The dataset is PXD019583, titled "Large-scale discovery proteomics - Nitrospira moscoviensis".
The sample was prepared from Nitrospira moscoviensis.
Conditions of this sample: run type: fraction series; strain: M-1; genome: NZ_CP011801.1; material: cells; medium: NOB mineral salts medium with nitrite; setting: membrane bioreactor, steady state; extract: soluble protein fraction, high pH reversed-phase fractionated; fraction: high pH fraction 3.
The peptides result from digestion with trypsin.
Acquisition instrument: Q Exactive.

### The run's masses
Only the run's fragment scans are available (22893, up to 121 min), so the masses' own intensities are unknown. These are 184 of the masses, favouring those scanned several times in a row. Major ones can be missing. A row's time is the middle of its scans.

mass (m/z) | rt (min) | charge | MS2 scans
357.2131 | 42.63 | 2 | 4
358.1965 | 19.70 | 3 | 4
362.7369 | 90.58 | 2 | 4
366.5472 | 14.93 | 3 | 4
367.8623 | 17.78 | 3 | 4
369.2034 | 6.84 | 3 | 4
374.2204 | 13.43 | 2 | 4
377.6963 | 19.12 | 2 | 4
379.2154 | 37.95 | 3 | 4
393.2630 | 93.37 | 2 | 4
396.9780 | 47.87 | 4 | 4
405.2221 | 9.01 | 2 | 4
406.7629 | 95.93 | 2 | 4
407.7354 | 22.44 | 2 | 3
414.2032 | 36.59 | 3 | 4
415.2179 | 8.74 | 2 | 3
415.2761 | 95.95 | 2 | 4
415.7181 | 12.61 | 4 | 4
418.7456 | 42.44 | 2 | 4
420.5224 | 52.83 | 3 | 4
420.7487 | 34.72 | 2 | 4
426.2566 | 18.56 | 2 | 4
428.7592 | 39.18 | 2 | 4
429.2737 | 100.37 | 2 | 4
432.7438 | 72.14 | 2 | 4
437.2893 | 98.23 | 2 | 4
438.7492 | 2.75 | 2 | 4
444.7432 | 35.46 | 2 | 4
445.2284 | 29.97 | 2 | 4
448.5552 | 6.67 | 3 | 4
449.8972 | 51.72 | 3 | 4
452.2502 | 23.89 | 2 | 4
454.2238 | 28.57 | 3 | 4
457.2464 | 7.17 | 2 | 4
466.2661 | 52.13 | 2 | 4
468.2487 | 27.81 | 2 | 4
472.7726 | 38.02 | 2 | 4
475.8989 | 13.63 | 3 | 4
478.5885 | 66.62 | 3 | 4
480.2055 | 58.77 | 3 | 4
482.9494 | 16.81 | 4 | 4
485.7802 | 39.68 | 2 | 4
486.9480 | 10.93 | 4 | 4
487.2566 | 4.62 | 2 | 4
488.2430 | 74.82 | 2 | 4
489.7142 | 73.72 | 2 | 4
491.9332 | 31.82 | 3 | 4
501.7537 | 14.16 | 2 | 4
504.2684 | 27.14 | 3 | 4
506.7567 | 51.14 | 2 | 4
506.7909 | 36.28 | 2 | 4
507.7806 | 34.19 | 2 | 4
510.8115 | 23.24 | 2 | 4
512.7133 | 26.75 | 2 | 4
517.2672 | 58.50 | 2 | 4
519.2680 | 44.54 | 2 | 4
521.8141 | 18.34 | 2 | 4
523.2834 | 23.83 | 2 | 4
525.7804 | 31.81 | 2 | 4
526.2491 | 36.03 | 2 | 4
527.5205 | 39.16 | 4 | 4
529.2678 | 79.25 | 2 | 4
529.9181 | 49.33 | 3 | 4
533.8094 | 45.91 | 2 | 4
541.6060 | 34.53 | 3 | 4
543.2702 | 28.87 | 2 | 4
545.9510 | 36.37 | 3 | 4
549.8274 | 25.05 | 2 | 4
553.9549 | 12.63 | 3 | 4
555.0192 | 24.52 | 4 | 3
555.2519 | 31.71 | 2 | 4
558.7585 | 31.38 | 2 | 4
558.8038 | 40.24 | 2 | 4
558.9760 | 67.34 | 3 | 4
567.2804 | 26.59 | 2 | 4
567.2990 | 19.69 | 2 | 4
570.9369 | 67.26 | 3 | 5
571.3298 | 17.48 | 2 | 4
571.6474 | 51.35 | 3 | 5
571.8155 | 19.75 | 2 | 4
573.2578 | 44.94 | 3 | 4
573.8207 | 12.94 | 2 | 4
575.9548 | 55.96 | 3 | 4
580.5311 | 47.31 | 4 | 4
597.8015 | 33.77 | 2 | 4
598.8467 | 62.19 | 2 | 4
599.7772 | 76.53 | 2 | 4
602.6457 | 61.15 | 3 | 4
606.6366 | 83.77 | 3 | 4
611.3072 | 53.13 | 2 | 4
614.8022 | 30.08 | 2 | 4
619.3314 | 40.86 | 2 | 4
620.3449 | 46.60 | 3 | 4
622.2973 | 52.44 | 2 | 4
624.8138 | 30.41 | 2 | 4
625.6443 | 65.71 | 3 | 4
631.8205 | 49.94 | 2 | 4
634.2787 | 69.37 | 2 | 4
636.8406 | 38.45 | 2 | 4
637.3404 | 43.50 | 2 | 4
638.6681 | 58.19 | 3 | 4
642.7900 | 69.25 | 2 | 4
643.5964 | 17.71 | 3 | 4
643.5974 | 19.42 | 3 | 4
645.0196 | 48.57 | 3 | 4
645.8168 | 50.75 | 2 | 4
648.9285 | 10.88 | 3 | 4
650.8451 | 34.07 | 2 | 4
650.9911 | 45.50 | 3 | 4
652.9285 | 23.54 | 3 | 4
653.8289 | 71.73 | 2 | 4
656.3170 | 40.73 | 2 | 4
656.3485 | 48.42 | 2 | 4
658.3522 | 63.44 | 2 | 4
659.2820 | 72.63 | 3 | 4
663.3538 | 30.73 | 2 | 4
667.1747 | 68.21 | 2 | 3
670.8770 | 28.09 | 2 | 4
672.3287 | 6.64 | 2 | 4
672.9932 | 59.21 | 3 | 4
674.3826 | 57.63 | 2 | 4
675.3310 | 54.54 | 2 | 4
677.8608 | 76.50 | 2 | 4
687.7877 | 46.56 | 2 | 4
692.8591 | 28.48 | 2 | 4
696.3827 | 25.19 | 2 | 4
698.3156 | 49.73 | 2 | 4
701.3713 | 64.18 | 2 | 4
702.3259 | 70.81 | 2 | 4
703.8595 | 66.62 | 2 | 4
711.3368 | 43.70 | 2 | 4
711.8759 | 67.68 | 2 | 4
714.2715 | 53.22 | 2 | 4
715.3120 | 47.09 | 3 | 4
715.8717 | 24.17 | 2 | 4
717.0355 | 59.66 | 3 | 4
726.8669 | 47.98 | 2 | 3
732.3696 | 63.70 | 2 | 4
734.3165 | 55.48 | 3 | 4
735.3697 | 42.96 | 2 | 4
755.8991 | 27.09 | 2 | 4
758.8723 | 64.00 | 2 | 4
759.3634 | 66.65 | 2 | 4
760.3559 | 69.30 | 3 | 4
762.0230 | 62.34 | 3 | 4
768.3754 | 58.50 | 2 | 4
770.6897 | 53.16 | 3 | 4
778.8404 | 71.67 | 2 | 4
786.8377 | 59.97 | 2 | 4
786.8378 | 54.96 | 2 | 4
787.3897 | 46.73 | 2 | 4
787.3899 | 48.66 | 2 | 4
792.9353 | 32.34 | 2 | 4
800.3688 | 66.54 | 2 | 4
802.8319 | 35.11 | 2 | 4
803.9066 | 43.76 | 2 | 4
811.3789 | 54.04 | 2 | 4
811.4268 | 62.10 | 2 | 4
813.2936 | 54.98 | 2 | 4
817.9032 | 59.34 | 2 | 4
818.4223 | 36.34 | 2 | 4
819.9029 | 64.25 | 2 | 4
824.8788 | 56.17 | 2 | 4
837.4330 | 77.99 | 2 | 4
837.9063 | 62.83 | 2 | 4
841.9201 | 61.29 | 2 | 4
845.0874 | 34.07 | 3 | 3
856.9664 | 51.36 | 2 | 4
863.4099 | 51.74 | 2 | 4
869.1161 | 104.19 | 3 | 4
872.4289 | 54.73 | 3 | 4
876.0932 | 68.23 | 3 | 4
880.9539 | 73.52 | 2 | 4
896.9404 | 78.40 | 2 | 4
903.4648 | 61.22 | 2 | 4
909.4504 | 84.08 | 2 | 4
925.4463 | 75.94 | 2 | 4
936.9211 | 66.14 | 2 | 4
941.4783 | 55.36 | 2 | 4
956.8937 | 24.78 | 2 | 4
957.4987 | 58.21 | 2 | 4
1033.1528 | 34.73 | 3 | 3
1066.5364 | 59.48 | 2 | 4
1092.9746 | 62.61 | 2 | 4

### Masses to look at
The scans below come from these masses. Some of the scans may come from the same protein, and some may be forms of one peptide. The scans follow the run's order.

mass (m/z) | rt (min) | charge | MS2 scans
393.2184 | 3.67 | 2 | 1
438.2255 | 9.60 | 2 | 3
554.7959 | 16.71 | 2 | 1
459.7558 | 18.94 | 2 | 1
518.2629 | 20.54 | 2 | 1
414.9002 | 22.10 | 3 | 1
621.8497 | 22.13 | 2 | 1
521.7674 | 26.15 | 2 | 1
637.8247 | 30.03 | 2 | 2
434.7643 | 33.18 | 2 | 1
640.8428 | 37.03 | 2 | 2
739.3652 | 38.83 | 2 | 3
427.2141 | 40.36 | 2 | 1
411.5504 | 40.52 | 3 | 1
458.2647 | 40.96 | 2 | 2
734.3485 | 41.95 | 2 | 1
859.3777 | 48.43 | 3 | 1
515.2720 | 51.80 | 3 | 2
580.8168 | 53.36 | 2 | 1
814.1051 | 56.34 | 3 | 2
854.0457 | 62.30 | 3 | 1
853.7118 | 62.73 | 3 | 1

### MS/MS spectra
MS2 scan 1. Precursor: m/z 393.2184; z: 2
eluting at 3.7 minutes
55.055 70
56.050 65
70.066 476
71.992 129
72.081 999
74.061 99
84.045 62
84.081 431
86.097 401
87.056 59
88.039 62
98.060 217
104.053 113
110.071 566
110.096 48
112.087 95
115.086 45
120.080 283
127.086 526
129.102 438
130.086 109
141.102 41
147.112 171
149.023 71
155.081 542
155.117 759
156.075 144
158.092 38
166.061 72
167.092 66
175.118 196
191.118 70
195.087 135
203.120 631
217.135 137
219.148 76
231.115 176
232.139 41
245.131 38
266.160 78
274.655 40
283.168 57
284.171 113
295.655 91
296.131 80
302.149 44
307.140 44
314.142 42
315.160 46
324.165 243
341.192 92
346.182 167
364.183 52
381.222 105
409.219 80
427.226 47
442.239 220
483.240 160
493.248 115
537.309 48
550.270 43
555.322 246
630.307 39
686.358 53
Hits:
1. VMITGHK (prob. 0.99)
Marked peaks:
V immonium 72.081
T immonium 74.061
K-NH3 immonium 84.081
L/I immonium 86.097
M immonium 104.053
H immonium 110.071
y1-H2O 129.102
y1-NH3 130.086
y1 147.112
a2 203.120
b2 231.115
y2-H2O 266.160
y2 284.171
y3-NH3 324.165
y3 341.192
internal ITGH 409.219
y4 442.239
y5-H2O 537.309
y5 555.322
y6 686.358

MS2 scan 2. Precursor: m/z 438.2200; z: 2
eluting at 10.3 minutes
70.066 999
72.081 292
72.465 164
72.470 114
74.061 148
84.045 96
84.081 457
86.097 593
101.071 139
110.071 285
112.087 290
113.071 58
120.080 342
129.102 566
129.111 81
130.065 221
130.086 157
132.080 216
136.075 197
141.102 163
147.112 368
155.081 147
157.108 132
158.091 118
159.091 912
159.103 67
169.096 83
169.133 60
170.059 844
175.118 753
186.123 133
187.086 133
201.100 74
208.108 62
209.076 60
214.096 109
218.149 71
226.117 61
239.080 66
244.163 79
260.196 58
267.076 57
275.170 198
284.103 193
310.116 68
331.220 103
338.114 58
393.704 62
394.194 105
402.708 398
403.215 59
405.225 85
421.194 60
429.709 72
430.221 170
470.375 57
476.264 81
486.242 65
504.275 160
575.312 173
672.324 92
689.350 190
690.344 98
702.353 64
Hits:
1. WNATQGAK (prob. 0.99)
Marked peaks:
T immonium 74.061
Q-NH3 immonium 84.045
K-NH3 immonium 84.081
Q immonium 101.071
y1-H2O 129.102
y1-NH3 130.086
y1 147.112
W immonium 159.091
y2 218.149
y3 275.170
b2-NH3 284.103
parent-NH3^2 429.709
y5 504.275
y6 575.312
y7-NH3 672.324
y7 689.350

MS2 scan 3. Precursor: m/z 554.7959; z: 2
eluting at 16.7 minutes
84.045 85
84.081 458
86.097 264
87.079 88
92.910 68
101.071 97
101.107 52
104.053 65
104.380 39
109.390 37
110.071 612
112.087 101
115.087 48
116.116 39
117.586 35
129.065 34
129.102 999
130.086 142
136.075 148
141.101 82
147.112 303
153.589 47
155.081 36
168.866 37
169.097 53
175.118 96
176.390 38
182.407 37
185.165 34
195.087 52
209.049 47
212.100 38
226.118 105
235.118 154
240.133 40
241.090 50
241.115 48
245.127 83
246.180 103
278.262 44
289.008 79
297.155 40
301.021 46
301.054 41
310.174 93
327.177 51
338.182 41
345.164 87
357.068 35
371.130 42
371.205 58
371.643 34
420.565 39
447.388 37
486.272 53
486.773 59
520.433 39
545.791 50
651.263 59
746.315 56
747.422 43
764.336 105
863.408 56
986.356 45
Hits:
1. HPQAC[+57.0215]GLVVK (prob. 0.80)
Marked peaks:
Q-NH3 immonium 84.045
K-NH3 immonium 84.081
L/I immonium 86.097
Q immonium 101.071
K immonium 101.107
H immonium 110.071
y1-H2O 129.102
y1-NH3 130.086
y1 147.112
b2 235.118
y2 246.180
internal PQA 297.155
b3-H2O 345.164
y9^2 486.272
y9^2+i 486.773
parent-H2O^2 545.791
b6 651.263
b8 863.408

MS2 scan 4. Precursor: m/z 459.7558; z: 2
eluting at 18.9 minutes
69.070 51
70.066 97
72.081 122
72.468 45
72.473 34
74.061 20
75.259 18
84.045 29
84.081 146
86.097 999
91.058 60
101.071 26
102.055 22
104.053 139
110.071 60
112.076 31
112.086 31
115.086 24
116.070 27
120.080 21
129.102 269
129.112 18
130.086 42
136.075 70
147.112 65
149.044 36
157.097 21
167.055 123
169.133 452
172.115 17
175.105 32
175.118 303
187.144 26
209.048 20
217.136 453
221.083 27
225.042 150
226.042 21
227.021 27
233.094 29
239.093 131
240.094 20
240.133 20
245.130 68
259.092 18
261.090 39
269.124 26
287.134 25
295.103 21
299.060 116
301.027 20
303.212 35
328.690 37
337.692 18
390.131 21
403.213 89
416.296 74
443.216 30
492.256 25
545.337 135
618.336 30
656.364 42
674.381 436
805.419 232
Hits:
1. IMEELKR (prob. 0.99)
Marked peaks:
E-H2O immonium 84.045
K-NH3 immonium 84.081
L/I immonium 86.097
E immonium 102.055
M immonium 104.053
R-NH3 immonium 112.086
R immonium 129.112
y1 175.118
a2 217.136
internal ME-CO 233.094
b2 245.130
internal EE 259.092
internal ME 261.090
y2 303.212
y5-H2O^2 328.690
y5^2 337.692
internal MEE 390.131
y6^2 403.213
y3 416.296
y4 545.337
y5-H2O 656.364
y5 674.381
y6 805.419

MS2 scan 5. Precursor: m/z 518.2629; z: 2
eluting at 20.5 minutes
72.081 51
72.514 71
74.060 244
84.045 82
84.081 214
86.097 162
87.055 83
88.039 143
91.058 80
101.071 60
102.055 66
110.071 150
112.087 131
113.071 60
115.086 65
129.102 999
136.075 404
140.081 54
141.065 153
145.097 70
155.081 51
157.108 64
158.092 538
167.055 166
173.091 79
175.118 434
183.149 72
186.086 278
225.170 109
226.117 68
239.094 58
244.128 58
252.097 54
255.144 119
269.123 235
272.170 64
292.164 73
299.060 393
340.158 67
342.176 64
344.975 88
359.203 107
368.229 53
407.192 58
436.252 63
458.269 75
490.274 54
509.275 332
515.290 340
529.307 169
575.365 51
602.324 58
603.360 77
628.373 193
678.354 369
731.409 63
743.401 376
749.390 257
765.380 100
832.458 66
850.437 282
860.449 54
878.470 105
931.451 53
Hits:
1. NATAYGVSPR (prob. 0.99)
Marked peaks:
V immonium 72.081
T immonium 74.060
a1 87.055
R-NH3 immonium 112.087
Y immonium 136.075
y1-H2O 157.108
a2 158.092
y1 175.118
b2 186.086
internal ATA-H2O 226.117
internal ATA 244.128
y2-NH3 255.144
b3-H2O 269.123
y2 272.170
b4-H2O 340.158
y3-NH3 342.176
y3 359.203
internal ATAY 407.192
y4 458.269
y5 515.290
y6 678.354
y7 749.390
y8 850.437
Looks chimeric with: RIYGLQER, 2+, precursor 517.79. Ions: b4 490.274, y5 602.324, b5 603.360, y6 765.380, y7 878.470

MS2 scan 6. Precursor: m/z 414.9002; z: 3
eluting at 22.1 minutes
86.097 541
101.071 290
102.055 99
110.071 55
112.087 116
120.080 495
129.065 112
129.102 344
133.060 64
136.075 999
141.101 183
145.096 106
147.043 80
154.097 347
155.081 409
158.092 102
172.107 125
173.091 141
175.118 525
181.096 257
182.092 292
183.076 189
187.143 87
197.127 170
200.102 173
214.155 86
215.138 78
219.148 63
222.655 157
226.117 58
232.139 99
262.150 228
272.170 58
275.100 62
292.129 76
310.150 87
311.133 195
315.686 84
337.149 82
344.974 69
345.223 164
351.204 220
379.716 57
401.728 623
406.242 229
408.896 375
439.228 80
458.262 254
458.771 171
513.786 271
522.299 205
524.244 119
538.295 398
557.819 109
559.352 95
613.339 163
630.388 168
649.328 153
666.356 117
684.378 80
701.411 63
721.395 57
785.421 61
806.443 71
Hits:
1. QAQITAGELRR (prob. 0.99)
Marked peaks:
L/I immonium 86.097
a1 101.071
E immonium 102.055
R-NH3 immonium 112.087
internal AG 129.065
internal TA-CO 145.096
internal TA-H2O 155.081
y1-NH3 158.092
a2 172.107
internal TA 173.091
y1 175.118
b2-H2O 182.092
b2-NH3 183.076
internal IT-CO 187.143
internal IT-H2O 197.127
b2 200.102
internal IT 215.138
y3^2 222.655
b3-H2O 310.150
b3-NH3 311.133
y5^2 315.686
y6^2 351.204
y7^2 401.728
parent-H2O^3 408.896
y9-NH3^2 513.786
y9^2 522.299
y10^2 557.819
y6-NH3 684.378
y7-NH3 785.421

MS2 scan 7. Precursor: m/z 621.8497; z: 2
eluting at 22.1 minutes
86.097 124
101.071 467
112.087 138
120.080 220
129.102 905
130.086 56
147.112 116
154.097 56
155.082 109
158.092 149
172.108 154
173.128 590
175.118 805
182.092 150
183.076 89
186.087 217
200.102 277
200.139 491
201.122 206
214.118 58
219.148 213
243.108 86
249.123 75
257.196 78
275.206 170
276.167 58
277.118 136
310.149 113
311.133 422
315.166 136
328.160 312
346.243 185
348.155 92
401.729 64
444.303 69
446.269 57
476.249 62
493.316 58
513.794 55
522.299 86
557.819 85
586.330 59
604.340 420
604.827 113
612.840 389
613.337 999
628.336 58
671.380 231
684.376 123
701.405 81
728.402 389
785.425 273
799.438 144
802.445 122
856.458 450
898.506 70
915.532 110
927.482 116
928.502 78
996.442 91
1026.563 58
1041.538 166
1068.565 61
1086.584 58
Same neutral mass as scan 6, at another charge and at about the same time. Recurring here: that scan's b2, y1, y7^2, y9^2 and y10^2.
Hits:
1. QAQITAGELRR (prob. 0.99)
Marked peaks:
L/I immonium 86.097
a1 101.071
R-NH3 immonium 112.087
y1-NH3 158.092
a2 172.108
y1 175.118
b2-H2O 182.092
b2-NH3 183.076
b2 200.102
b3-H2O 310.149
b3-NH3 311.133
b3 328.160
y7^2 401.729
y3 444.303
y9^2 522.299
y10^2 557.819
parent-H2O^2 612.840
b6 613.337
y6-NH3 684.376
y6 701.405
y7-NH3 785.425
y7 802.445
y8-NH3 898.506
y8 915.532
y9-NH3 1026.563
b10 1068.565
Looks chimeric with: TVNAGAGPGAAVTR, 2+, precursor 621.33. Ions: b2 201.122, y2 276.167, b3 315.166, y4 446.269, y7 671.380, y8 728.402, y9 799.438, y10 856.458, y12 1041.538

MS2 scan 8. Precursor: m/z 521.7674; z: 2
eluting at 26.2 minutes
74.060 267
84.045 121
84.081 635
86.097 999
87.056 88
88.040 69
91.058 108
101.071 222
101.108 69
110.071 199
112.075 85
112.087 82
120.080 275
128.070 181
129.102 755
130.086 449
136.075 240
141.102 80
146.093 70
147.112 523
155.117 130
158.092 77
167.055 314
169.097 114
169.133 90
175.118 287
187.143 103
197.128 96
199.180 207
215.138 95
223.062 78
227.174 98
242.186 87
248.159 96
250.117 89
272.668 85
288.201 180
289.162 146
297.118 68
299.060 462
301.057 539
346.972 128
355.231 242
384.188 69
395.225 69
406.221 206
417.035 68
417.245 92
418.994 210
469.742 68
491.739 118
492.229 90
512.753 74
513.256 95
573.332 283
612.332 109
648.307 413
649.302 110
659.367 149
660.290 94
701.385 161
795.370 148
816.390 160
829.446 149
Hits:
1. NYRVDFTK (prob. 0.90)
Marked peaks:
T immonium 74.060
K-NH3 immonium 84.081
a1 87.056
D immonium 88.040
K immonium 101.108
R-NH3 immonium 112.087
F immonium 120.080
y1-H2O 129.102
y1-NH3 130.086
Y immonium 136.075
y1 147.112
y2 248.159
a2 250.117
y3 395.225
a3 406.221
parent-H2O^2 512.753
parent-NH3^2 513.256
b5 648.307
b6 795.370
Looks chimeric with: LTQQGVELR, 2+, precursor 522.29. Ions: y1 175.118, b2 215.138, y2 288.201, y3 417.245, y5 573.332, y6 701.385, y7 829.446

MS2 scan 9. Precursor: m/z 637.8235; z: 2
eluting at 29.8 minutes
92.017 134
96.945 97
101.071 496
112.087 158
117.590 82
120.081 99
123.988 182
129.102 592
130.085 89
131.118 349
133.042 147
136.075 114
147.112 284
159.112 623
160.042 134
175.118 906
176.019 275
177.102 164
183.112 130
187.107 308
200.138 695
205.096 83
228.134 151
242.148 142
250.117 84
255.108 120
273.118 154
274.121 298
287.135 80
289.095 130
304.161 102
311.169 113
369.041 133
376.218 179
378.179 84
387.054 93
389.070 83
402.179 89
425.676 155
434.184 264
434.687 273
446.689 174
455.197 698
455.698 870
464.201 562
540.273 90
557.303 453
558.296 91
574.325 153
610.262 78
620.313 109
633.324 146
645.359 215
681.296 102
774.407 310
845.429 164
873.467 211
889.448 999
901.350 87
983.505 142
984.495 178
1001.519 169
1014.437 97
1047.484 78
Hits:
1. LC[+57.0215]QVEAGQTLR (prob. 0.90)
Marked peaks:
Q immonium 101.071
R-NH3 immonium 112.087
C(cam) immonium 133.042
y1 175.118
b2 274.121
b3 402.179
y5-NH3 557.303
y5 574.325
y6 645.359
y7 774.407
y8 873.467
y9-H2O 983.505
y9-NH3 984.495
y9 1001.519

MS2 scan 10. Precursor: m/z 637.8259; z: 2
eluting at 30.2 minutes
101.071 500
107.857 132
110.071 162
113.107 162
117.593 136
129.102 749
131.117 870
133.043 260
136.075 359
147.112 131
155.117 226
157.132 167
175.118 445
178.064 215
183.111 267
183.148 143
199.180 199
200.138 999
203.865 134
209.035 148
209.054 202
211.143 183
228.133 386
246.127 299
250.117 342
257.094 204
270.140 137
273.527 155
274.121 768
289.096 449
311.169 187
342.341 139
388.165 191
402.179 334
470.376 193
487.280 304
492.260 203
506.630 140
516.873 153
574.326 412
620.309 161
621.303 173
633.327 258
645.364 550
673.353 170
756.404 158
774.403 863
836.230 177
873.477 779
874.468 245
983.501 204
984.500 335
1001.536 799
Same precursor as scan 9 and at about the same time. Recurring here: scan 9's b2, b3, y1, y5, y6, y7, y8 and y9.
Hits:
1. LC[+57.0215]QVEAGQTLR (prob. 0.99)
Marked peaks:
Q immonium 101.071
C(cam) immonium 133.043
y1 175.118
a2 246.127
b2 274.121
internal C[+57.0215]QV 388.165
b3 402.179
y9-H2O^2 492.260
y5 574.326
y6 645.364
y7-H2O 756.404
y7 774.403
y8 873.477
y9-NH3 984.500
y9 1001.536

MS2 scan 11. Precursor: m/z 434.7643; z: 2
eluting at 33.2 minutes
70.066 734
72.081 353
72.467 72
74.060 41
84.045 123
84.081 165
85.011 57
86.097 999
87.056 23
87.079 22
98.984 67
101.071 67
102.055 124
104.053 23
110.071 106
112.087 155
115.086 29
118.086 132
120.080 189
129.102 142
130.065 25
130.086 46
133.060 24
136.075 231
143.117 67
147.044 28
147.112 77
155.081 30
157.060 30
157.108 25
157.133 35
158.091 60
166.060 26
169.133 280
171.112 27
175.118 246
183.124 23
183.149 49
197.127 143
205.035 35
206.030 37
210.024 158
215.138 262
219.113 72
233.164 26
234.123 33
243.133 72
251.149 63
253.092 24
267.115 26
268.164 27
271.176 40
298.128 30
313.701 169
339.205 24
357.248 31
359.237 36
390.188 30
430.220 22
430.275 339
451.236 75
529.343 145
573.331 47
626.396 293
Hits:
1. LEPVAALR (prob. 0.99)
Marked peaks:
P immonium 70.066
V immonium 72.081
E-H2O immonium 84.045
L/I immonium 86.097
E immonium 102.055
R-NH3 immonium 112.087
internal VA-CO 143.117
y1-H2O 157.108
y1-NH3 158.091
internal PV-CO 169.133
internal VA 171.112
y1 175.118
internal PV 197.127
a2 215.138
b2 243.133
internal PVA 268.164
y2-NH3 271.176
y6^2 313.701
y3 359.237
y4 430.275
y5 529.343
y6 626.396

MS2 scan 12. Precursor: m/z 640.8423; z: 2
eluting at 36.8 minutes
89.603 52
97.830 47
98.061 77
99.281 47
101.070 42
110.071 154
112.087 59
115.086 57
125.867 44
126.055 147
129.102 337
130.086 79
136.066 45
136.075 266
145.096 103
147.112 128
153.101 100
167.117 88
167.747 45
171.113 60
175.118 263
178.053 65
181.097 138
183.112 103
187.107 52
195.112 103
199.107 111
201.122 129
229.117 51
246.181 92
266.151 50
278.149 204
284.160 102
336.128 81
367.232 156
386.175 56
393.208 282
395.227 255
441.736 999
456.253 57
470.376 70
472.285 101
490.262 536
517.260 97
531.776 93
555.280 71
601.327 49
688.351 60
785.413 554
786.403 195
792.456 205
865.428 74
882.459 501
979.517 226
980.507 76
Hits:
1. LSTPPPSELPSR (prob. 0.99)
Marked peaks:
R-NH3 immonium 112.087
internal PP-CO 167.117
internal TP-CO 171.113
y1 175.118
internal TP-H2O 181.097
b2-H2O 183.112
internal PP 195.112
internal TP 199.107
b2 201.122
b3-H2O 284.160
y7^2 393.208
y8^2 441.736
y4 472.285
y9^2 490.262
y10-H2O^2 531.776
y5 601.327
y6 688.351
y7 785.413
y8-NH3 865.428
y8 882.459
y9 979.517

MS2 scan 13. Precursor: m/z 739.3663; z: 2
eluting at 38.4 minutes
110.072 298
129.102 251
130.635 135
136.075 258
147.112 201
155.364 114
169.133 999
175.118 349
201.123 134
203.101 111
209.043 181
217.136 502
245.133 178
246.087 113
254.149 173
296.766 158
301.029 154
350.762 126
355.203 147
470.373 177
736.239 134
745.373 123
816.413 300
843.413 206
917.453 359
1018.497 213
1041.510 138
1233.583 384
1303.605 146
Hits:
1. LMGGTTTAQEEIAR (prob. 0.90)
Marked peaks:
y1 175.118
internal TT 203.101
a2 217.136
b2 245.133
internal MGG 246.087
y6 745.373
y7 816.413
b9-H2O 843.413
y8 917.453
y9 1018.497
y12 1233.583
b13 1303.605

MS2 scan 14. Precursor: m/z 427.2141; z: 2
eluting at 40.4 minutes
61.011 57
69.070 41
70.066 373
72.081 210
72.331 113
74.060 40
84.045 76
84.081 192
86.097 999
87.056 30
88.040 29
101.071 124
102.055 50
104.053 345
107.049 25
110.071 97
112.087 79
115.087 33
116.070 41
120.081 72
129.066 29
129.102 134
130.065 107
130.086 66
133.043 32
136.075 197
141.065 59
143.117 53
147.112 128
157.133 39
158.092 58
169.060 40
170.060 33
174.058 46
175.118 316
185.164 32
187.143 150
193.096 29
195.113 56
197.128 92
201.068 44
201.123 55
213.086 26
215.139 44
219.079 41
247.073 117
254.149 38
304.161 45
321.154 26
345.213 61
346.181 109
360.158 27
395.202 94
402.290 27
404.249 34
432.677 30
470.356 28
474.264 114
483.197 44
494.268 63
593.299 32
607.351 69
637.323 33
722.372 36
Hits:
1. MDLVGYR (prob. 0.99)
Marked peaks:
V immonium 72.081
L/I immonium 86.097
D immonium 88.040
M immonium 104.053
R-NH3 immonium 112.087
Y immonium 136.075
y1-NH3 158.092
y1 175.118
a2 219.079
b2 247.073
y2-NH3 321.154
b3 360.158
y3 395.202
y4 494.268
y5 607.351
y6 722.372

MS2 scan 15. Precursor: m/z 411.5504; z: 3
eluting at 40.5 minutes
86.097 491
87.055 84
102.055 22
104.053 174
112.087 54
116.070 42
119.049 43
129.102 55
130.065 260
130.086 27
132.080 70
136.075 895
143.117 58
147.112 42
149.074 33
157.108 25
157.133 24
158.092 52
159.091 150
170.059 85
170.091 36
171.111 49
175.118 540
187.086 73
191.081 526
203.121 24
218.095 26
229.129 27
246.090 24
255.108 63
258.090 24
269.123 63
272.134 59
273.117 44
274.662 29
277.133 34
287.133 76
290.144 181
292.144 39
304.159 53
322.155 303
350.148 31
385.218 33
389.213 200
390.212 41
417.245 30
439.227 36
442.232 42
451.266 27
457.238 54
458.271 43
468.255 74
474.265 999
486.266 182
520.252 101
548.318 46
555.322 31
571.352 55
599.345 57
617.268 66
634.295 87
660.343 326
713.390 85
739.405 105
Hits:
1. DRLTINMVDR (prob. 0.99)
Marked peaks:
L/I immonium 86.097
N immonium 87.055
M immonium 104.053
R-NH3 immonium 112.087
y1-H2O 157.108
y1-NH3 158.092
y1 175.118
b2-NH3 255.108
b2 272.134
y2-NH3 273.117
y2 290.144
b3 385.218
y3 389.213
a4 458.271
b4-H2O 468.255
b4 486.266
y4 520.252
a5 571.352
b5 599.345
y5-NH3 617.268
y5 634.295
b6 713.390

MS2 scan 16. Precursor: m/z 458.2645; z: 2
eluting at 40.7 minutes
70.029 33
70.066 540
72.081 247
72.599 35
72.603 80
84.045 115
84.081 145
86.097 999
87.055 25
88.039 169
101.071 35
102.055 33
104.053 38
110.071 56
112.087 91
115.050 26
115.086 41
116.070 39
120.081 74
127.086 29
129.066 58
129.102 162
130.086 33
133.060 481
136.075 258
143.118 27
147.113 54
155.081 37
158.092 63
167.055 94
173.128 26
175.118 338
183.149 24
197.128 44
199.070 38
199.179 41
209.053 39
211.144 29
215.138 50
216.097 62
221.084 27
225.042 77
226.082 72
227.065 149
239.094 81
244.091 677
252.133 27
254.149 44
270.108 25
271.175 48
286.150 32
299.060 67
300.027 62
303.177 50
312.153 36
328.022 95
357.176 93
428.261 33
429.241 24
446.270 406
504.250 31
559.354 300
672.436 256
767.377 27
Hits:
1. DQLIGTLR (prob. 0.98)
Marked peaks:
Q-NH3 immonium 84.045
L/I immonium 86.097
a1 88.039
Q immonium 101.071
R-NH3 immonium 112.087
y1-NH3 158.092
y1 175.118
internal TL-H2O 197.128
internal TL 215.138
a2 216.097
b2-H2O 226.082
b2-NH3 227.065
b2 244.091
y2-NH3 271.175
b3 357.176
y4-H2O 428.261
y4-NH3 429.241
y4 446.270
y5 559.354
y6 672.436

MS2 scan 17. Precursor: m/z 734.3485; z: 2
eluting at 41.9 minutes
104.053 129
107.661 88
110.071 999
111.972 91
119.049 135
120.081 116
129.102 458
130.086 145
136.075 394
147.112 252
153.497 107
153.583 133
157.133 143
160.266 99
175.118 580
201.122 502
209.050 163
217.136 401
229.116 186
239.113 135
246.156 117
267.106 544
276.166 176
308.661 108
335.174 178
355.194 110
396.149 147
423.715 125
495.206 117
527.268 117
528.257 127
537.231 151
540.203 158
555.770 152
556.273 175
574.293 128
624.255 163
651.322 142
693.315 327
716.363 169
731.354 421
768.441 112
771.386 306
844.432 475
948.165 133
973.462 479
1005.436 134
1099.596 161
Hits:
1. DIEHELGFSHGAR (prob. 0.99)
Marked peaks:
H immonium 110.071
F immonium 120.081
y1 175.118
a2 201.122
b2 229.116
y2 246.156
internal EHE 396.149
b4 495.206
y5 527.268
y10^2 555.770
y10^2+i 556.273
b5 624.255
y7 731.354
y8 844.432
y9 973.462

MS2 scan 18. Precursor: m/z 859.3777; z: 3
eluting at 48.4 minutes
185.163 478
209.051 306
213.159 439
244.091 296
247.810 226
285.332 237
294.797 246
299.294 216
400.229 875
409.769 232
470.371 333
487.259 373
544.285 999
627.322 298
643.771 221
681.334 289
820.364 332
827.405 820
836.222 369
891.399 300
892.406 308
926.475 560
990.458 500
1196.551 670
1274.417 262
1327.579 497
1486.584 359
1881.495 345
Hits:
1. IVC[+57.0215]C[+57.0215]DHELTDQDVVAEM[+15.9949]GSPAGR with an M+1 precursor (prob. 0.90)
Marked peaks:
a2 185.163
b2 213.159
internal DQ 244.091
y4 400.229
y5 487.259
y6 544.285
y7-CH4SO 627.322
y8 820.364
y9 891.399
y9+i 892.406
y10 990.458
b12 1486.584

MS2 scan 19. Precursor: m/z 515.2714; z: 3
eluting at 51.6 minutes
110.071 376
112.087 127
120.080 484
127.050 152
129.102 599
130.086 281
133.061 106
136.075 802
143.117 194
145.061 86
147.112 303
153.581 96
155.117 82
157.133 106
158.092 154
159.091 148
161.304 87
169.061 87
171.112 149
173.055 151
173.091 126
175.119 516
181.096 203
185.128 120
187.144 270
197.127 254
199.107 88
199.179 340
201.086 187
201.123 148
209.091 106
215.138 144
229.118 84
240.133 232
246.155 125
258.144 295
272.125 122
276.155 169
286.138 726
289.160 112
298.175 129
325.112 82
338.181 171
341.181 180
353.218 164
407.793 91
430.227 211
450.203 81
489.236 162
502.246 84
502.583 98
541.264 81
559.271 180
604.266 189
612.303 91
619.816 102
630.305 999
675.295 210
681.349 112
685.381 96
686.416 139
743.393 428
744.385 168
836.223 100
Hits:
1. EKTAIAAALADAENR (prob. 0.99)
Marked peaks:
R-NH3 immonium 112.087
y1-NH3 158.092
y1 175.119
b2-H2O 240.133
b2 258.144
y2 289.160
b3-H2O 341.181
b4 430.227
y4 489.236
y5 604.266
b13-NH3^2 619.816
y6 675.295
b7 685.381

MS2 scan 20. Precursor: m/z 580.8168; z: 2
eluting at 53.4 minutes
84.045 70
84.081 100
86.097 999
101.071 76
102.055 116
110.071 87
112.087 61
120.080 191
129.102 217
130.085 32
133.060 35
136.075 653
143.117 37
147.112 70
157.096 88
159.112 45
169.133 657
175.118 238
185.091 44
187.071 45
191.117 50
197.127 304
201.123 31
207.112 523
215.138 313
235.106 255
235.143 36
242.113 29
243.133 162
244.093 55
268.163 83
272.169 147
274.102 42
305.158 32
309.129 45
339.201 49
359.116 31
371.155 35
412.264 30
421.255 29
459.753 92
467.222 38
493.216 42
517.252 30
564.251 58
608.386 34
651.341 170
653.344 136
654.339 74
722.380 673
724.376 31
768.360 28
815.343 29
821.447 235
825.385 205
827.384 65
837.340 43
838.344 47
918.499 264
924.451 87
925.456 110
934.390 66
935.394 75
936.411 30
Against scan 11, this peptide measures about 292.10 Da heavier. Recurring here: that scan's b2. Moved by the same mass: that scan's y1 to 467.222 (y3 here), y3 to 651.341 (y5 here), y4 to 722.380 (y6 here), y5 to 821.447 (y7 here), y6 to 918.499 (y8 here).
Hits:
1. LEPVAALRYE (prob. 0.99)
Marked peaks:
E-H2O immonium 84.045
L/I immonium 86.097
E immonium 102.055
R-NH3 immonium 112.087
Y immonium 136.075
internal PV-CO 169.133
internal PV 197.127
a2 215.138
b2 243.133
internal PVA 268.163
internal PVAA 339.201
internal AALR 412.264
y8^2 459.753
y3 467.222
internal PVAALR 608.386
y5 651.341
y6 722.380
y7 821.447
y8 918.499
Looks chimeric with: AYVGDTMVFR, 2+, precursor 579.78. Ions: y1 175.118, b2 235.106, y3 421.255, y5 653.344, y7 825.385, y8 924.451

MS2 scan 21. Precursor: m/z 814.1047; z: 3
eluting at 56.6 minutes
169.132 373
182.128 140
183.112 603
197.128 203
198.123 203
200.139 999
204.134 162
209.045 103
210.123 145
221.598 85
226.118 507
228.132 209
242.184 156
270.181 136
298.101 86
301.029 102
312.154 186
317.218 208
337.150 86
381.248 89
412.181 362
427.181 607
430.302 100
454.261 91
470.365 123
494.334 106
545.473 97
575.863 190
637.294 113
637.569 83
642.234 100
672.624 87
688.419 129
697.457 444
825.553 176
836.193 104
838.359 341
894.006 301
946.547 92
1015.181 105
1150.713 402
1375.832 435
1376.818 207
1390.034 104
Hits:
1. QVPVDDPQGEPQPVEKPGIILGK (prob. 0.90)
Marked peaks:
internal VP-CO 169.132
internal VP 197.128
internal PQ-CO 198.123
a2 200.139
y2 204.134
b2-H2O 210.123
internal PQ 226.118
b2 228.132
internal PVD 312.154
y3 317.218
internal PGII 381.248
internal PQGE 412.181
internal PVDD 427.181
y4 430.302
internal PGIIL 494.334
y11^2 575.863
internal PQGEPQ 637.294
y13^2 688.419
y7 697.457
y8 825.553
y17^2 894.006
y11 1150.713
y13 1375.832

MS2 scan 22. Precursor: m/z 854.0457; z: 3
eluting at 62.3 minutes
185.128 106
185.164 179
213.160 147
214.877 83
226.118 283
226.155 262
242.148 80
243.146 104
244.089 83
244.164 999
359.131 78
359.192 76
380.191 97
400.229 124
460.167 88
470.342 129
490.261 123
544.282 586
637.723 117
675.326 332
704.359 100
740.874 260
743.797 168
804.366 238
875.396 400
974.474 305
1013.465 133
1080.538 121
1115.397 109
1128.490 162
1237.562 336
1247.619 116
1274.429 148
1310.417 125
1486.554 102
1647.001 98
Hits:
1. IVC[+57.0215]C[+57.0215]DHELTDQDVVAEMGSPAGR with an M+1 precursor (prob. 0.90)
Marked peaks:
a2 185.164
b2 213.160
internal PAG 226.118
internal HEL 380.191
y4 400.229
internal TDQD 460.167
y6 544.282
y7 675.326
b12^2 743.797
y8 804.366
y9 875.396
y10 974.474
b9 1128.490

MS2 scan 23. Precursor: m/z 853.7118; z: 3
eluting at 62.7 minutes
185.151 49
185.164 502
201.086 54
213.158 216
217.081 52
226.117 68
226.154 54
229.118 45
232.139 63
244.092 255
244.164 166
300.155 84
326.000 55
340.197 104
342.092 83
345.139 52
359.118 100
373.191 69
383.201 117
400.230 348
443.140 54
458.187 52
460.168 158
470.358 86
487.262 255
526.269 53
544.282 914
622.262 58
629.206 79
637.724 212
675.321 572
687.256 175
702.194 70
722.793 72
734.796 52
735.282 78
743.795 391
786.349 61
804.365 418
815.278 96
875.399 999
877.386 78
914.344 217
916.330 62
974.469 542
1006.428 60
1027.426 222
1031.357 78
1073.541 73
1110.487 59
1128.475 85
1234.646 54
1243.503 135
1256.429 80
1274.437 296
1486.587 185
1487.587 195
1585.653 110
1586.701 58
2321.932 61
Hits:
1. IVC[+57.0215]C[+57.0215]DHELTDQDVVAEMGSPAGR (prob. 0.99)
Marked peaks:
a2 185.164
internal AE 201.086
b2 213.158
internal TD 217.081
internal PAG 226.117
y2 232.139
internal DQ 244.092
internal VAE 300.155
internal TDQ 345.139
internal DQD 359.118
b3 373.191
y4-NH3 383.201
y4 400.230
internal DQDV 458.187
internal TDQD 460.168
y5 487.262
y6-H2O 526.269
y6 544.282
b10^2 622.262
y7 675.321
b12-H2O^2 734.796
b12-NH3^2 735.282
b12^2 743.795
y8-H2O 786.349
y8 804.365
y9 875.399
b7 914.344
y10 974.469
b8 1027.426
y11 1073.541
b9 1128.475
b10 1243.503
b12 1486.587
b12+i 1487.587
b13 1585.653

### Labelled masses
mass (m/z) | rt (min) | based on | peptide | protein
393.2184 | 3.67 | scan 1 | VMITGHK | NAD-dependent epimerase/dehydratase (A0A0K2GFS2)
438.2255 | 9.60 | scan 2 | WNATQGAK | NAD-dependent epimerase/dehydratase (A0A0K2GFS2)
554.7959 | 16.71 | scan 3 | HPQAC[+57.0215]GLVVK (uncertain) | Uncharacterized protein (A0A0K2G6M2), if the peptide is right
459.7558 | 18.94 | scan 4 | IMEELKR | cysNC
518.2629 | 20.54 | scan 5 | NATAYGVSPR | NAD-dependent epimerase/dehydratase (A0A0K2GFS2)
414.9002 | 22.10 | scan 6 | QAQITAGELRR | OmpA-like domain-containing protein (A0A0K2GD97)
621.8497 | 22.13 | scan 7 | QAQITAGELRR | OmpA-like domain-containing protein (A0A0K2GD97)
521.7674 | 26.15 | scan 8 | NYRVDFTK | NAD-dependent epimerase/dehydratase (A0A0K2GFS2)
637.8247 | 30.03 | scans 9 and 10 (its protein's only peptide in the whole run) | LC[+57.0215]QVEAGQTLR | PDZ domain-containing protein (A0A0K2GGA6) (rests on one peptide)
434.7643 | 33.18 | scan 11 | LEPVAALR | lolC
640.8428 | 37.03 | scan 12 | LSTPPPSELPSR | Putative phytochrome sensor protein (A0A0K2G7K2)
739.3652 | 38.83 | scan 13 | LMGGTTTAQEEIAR | OmpA-like domain-containing protein (A0A0K2GD97)
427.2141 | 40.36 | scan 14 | MDLVGYR | cysNC
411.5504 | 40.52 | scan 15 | DRLTINMVDR | OmpA-like domain-containing protein (A0A0K2GD97)
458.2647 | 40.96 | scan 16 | DQLIGTLR | OmpA-like domain-containing protein (A0A0K2GD97)
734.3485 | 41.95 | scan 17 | DIEHELGFSHGAR | lolC
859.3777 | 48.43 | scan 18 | IVC[+57.0215]C[+57.0215]DHELTDQDVVAEM[+15.9949]GSPAGR with an M+1 precursor | Uncharacterized protein (A0A0K2G6M2)
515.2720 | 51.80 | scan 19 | EKTAIAAALADAENR | OmpA-like domain-containing protein (A0A0K2GD97)
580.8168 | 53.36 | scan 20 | LEPVAALRYE | lolC
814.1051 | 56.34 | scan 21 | QVPVDDPQGEPQPVEKPGIILGK | lolC
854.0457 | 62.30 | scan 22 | IVC[+57.0215]C[+57.0215]DHELTDQDVVAEMGSPAGR with an M+1 precursor | Uncharacterized protein (A0A0K2G6M2)
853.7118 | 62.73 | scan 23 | IVC[+57.0215]C[+57.0215]DHELTDQDVVAEMGSPAGR | Uncharacterized protein (A0A0K2G6M2)

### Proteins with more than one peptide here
- Scans 1, 2, 5 and 8: 4 peptides of NAD-dependent epimerase/dehydratase (NITMOv2_3409, A0A0K2GFS2). These scans cover residues 3-9, 165-174, 271-278 and 290-297 of its 342 residues.
- Scans 4 and 14: 2 peptides of sulfate adenylyltransferase (cysNC, A0A0K2G723). These scans cover residues 153-159 and 592-598 of its 616 residues.
- Scans 6, 7, 13, 15, 16 and 19: 5 peptides of OmpA-like domain-containing protein (NITMOv2_2507, A0A0K2GD97). These scans cover residues 112-122, 165-179, 204-217, 243-250 and 380-389 of its 513 residues.
- Scans 11, 17, 20 and 21: 4 peptides of Lipoprotein-releasing system, transmembrane protein LolC (lolC, A0A0K2GDK8). These scans cover residues 150-172, 261-273 and 416-425 of its 425 residues.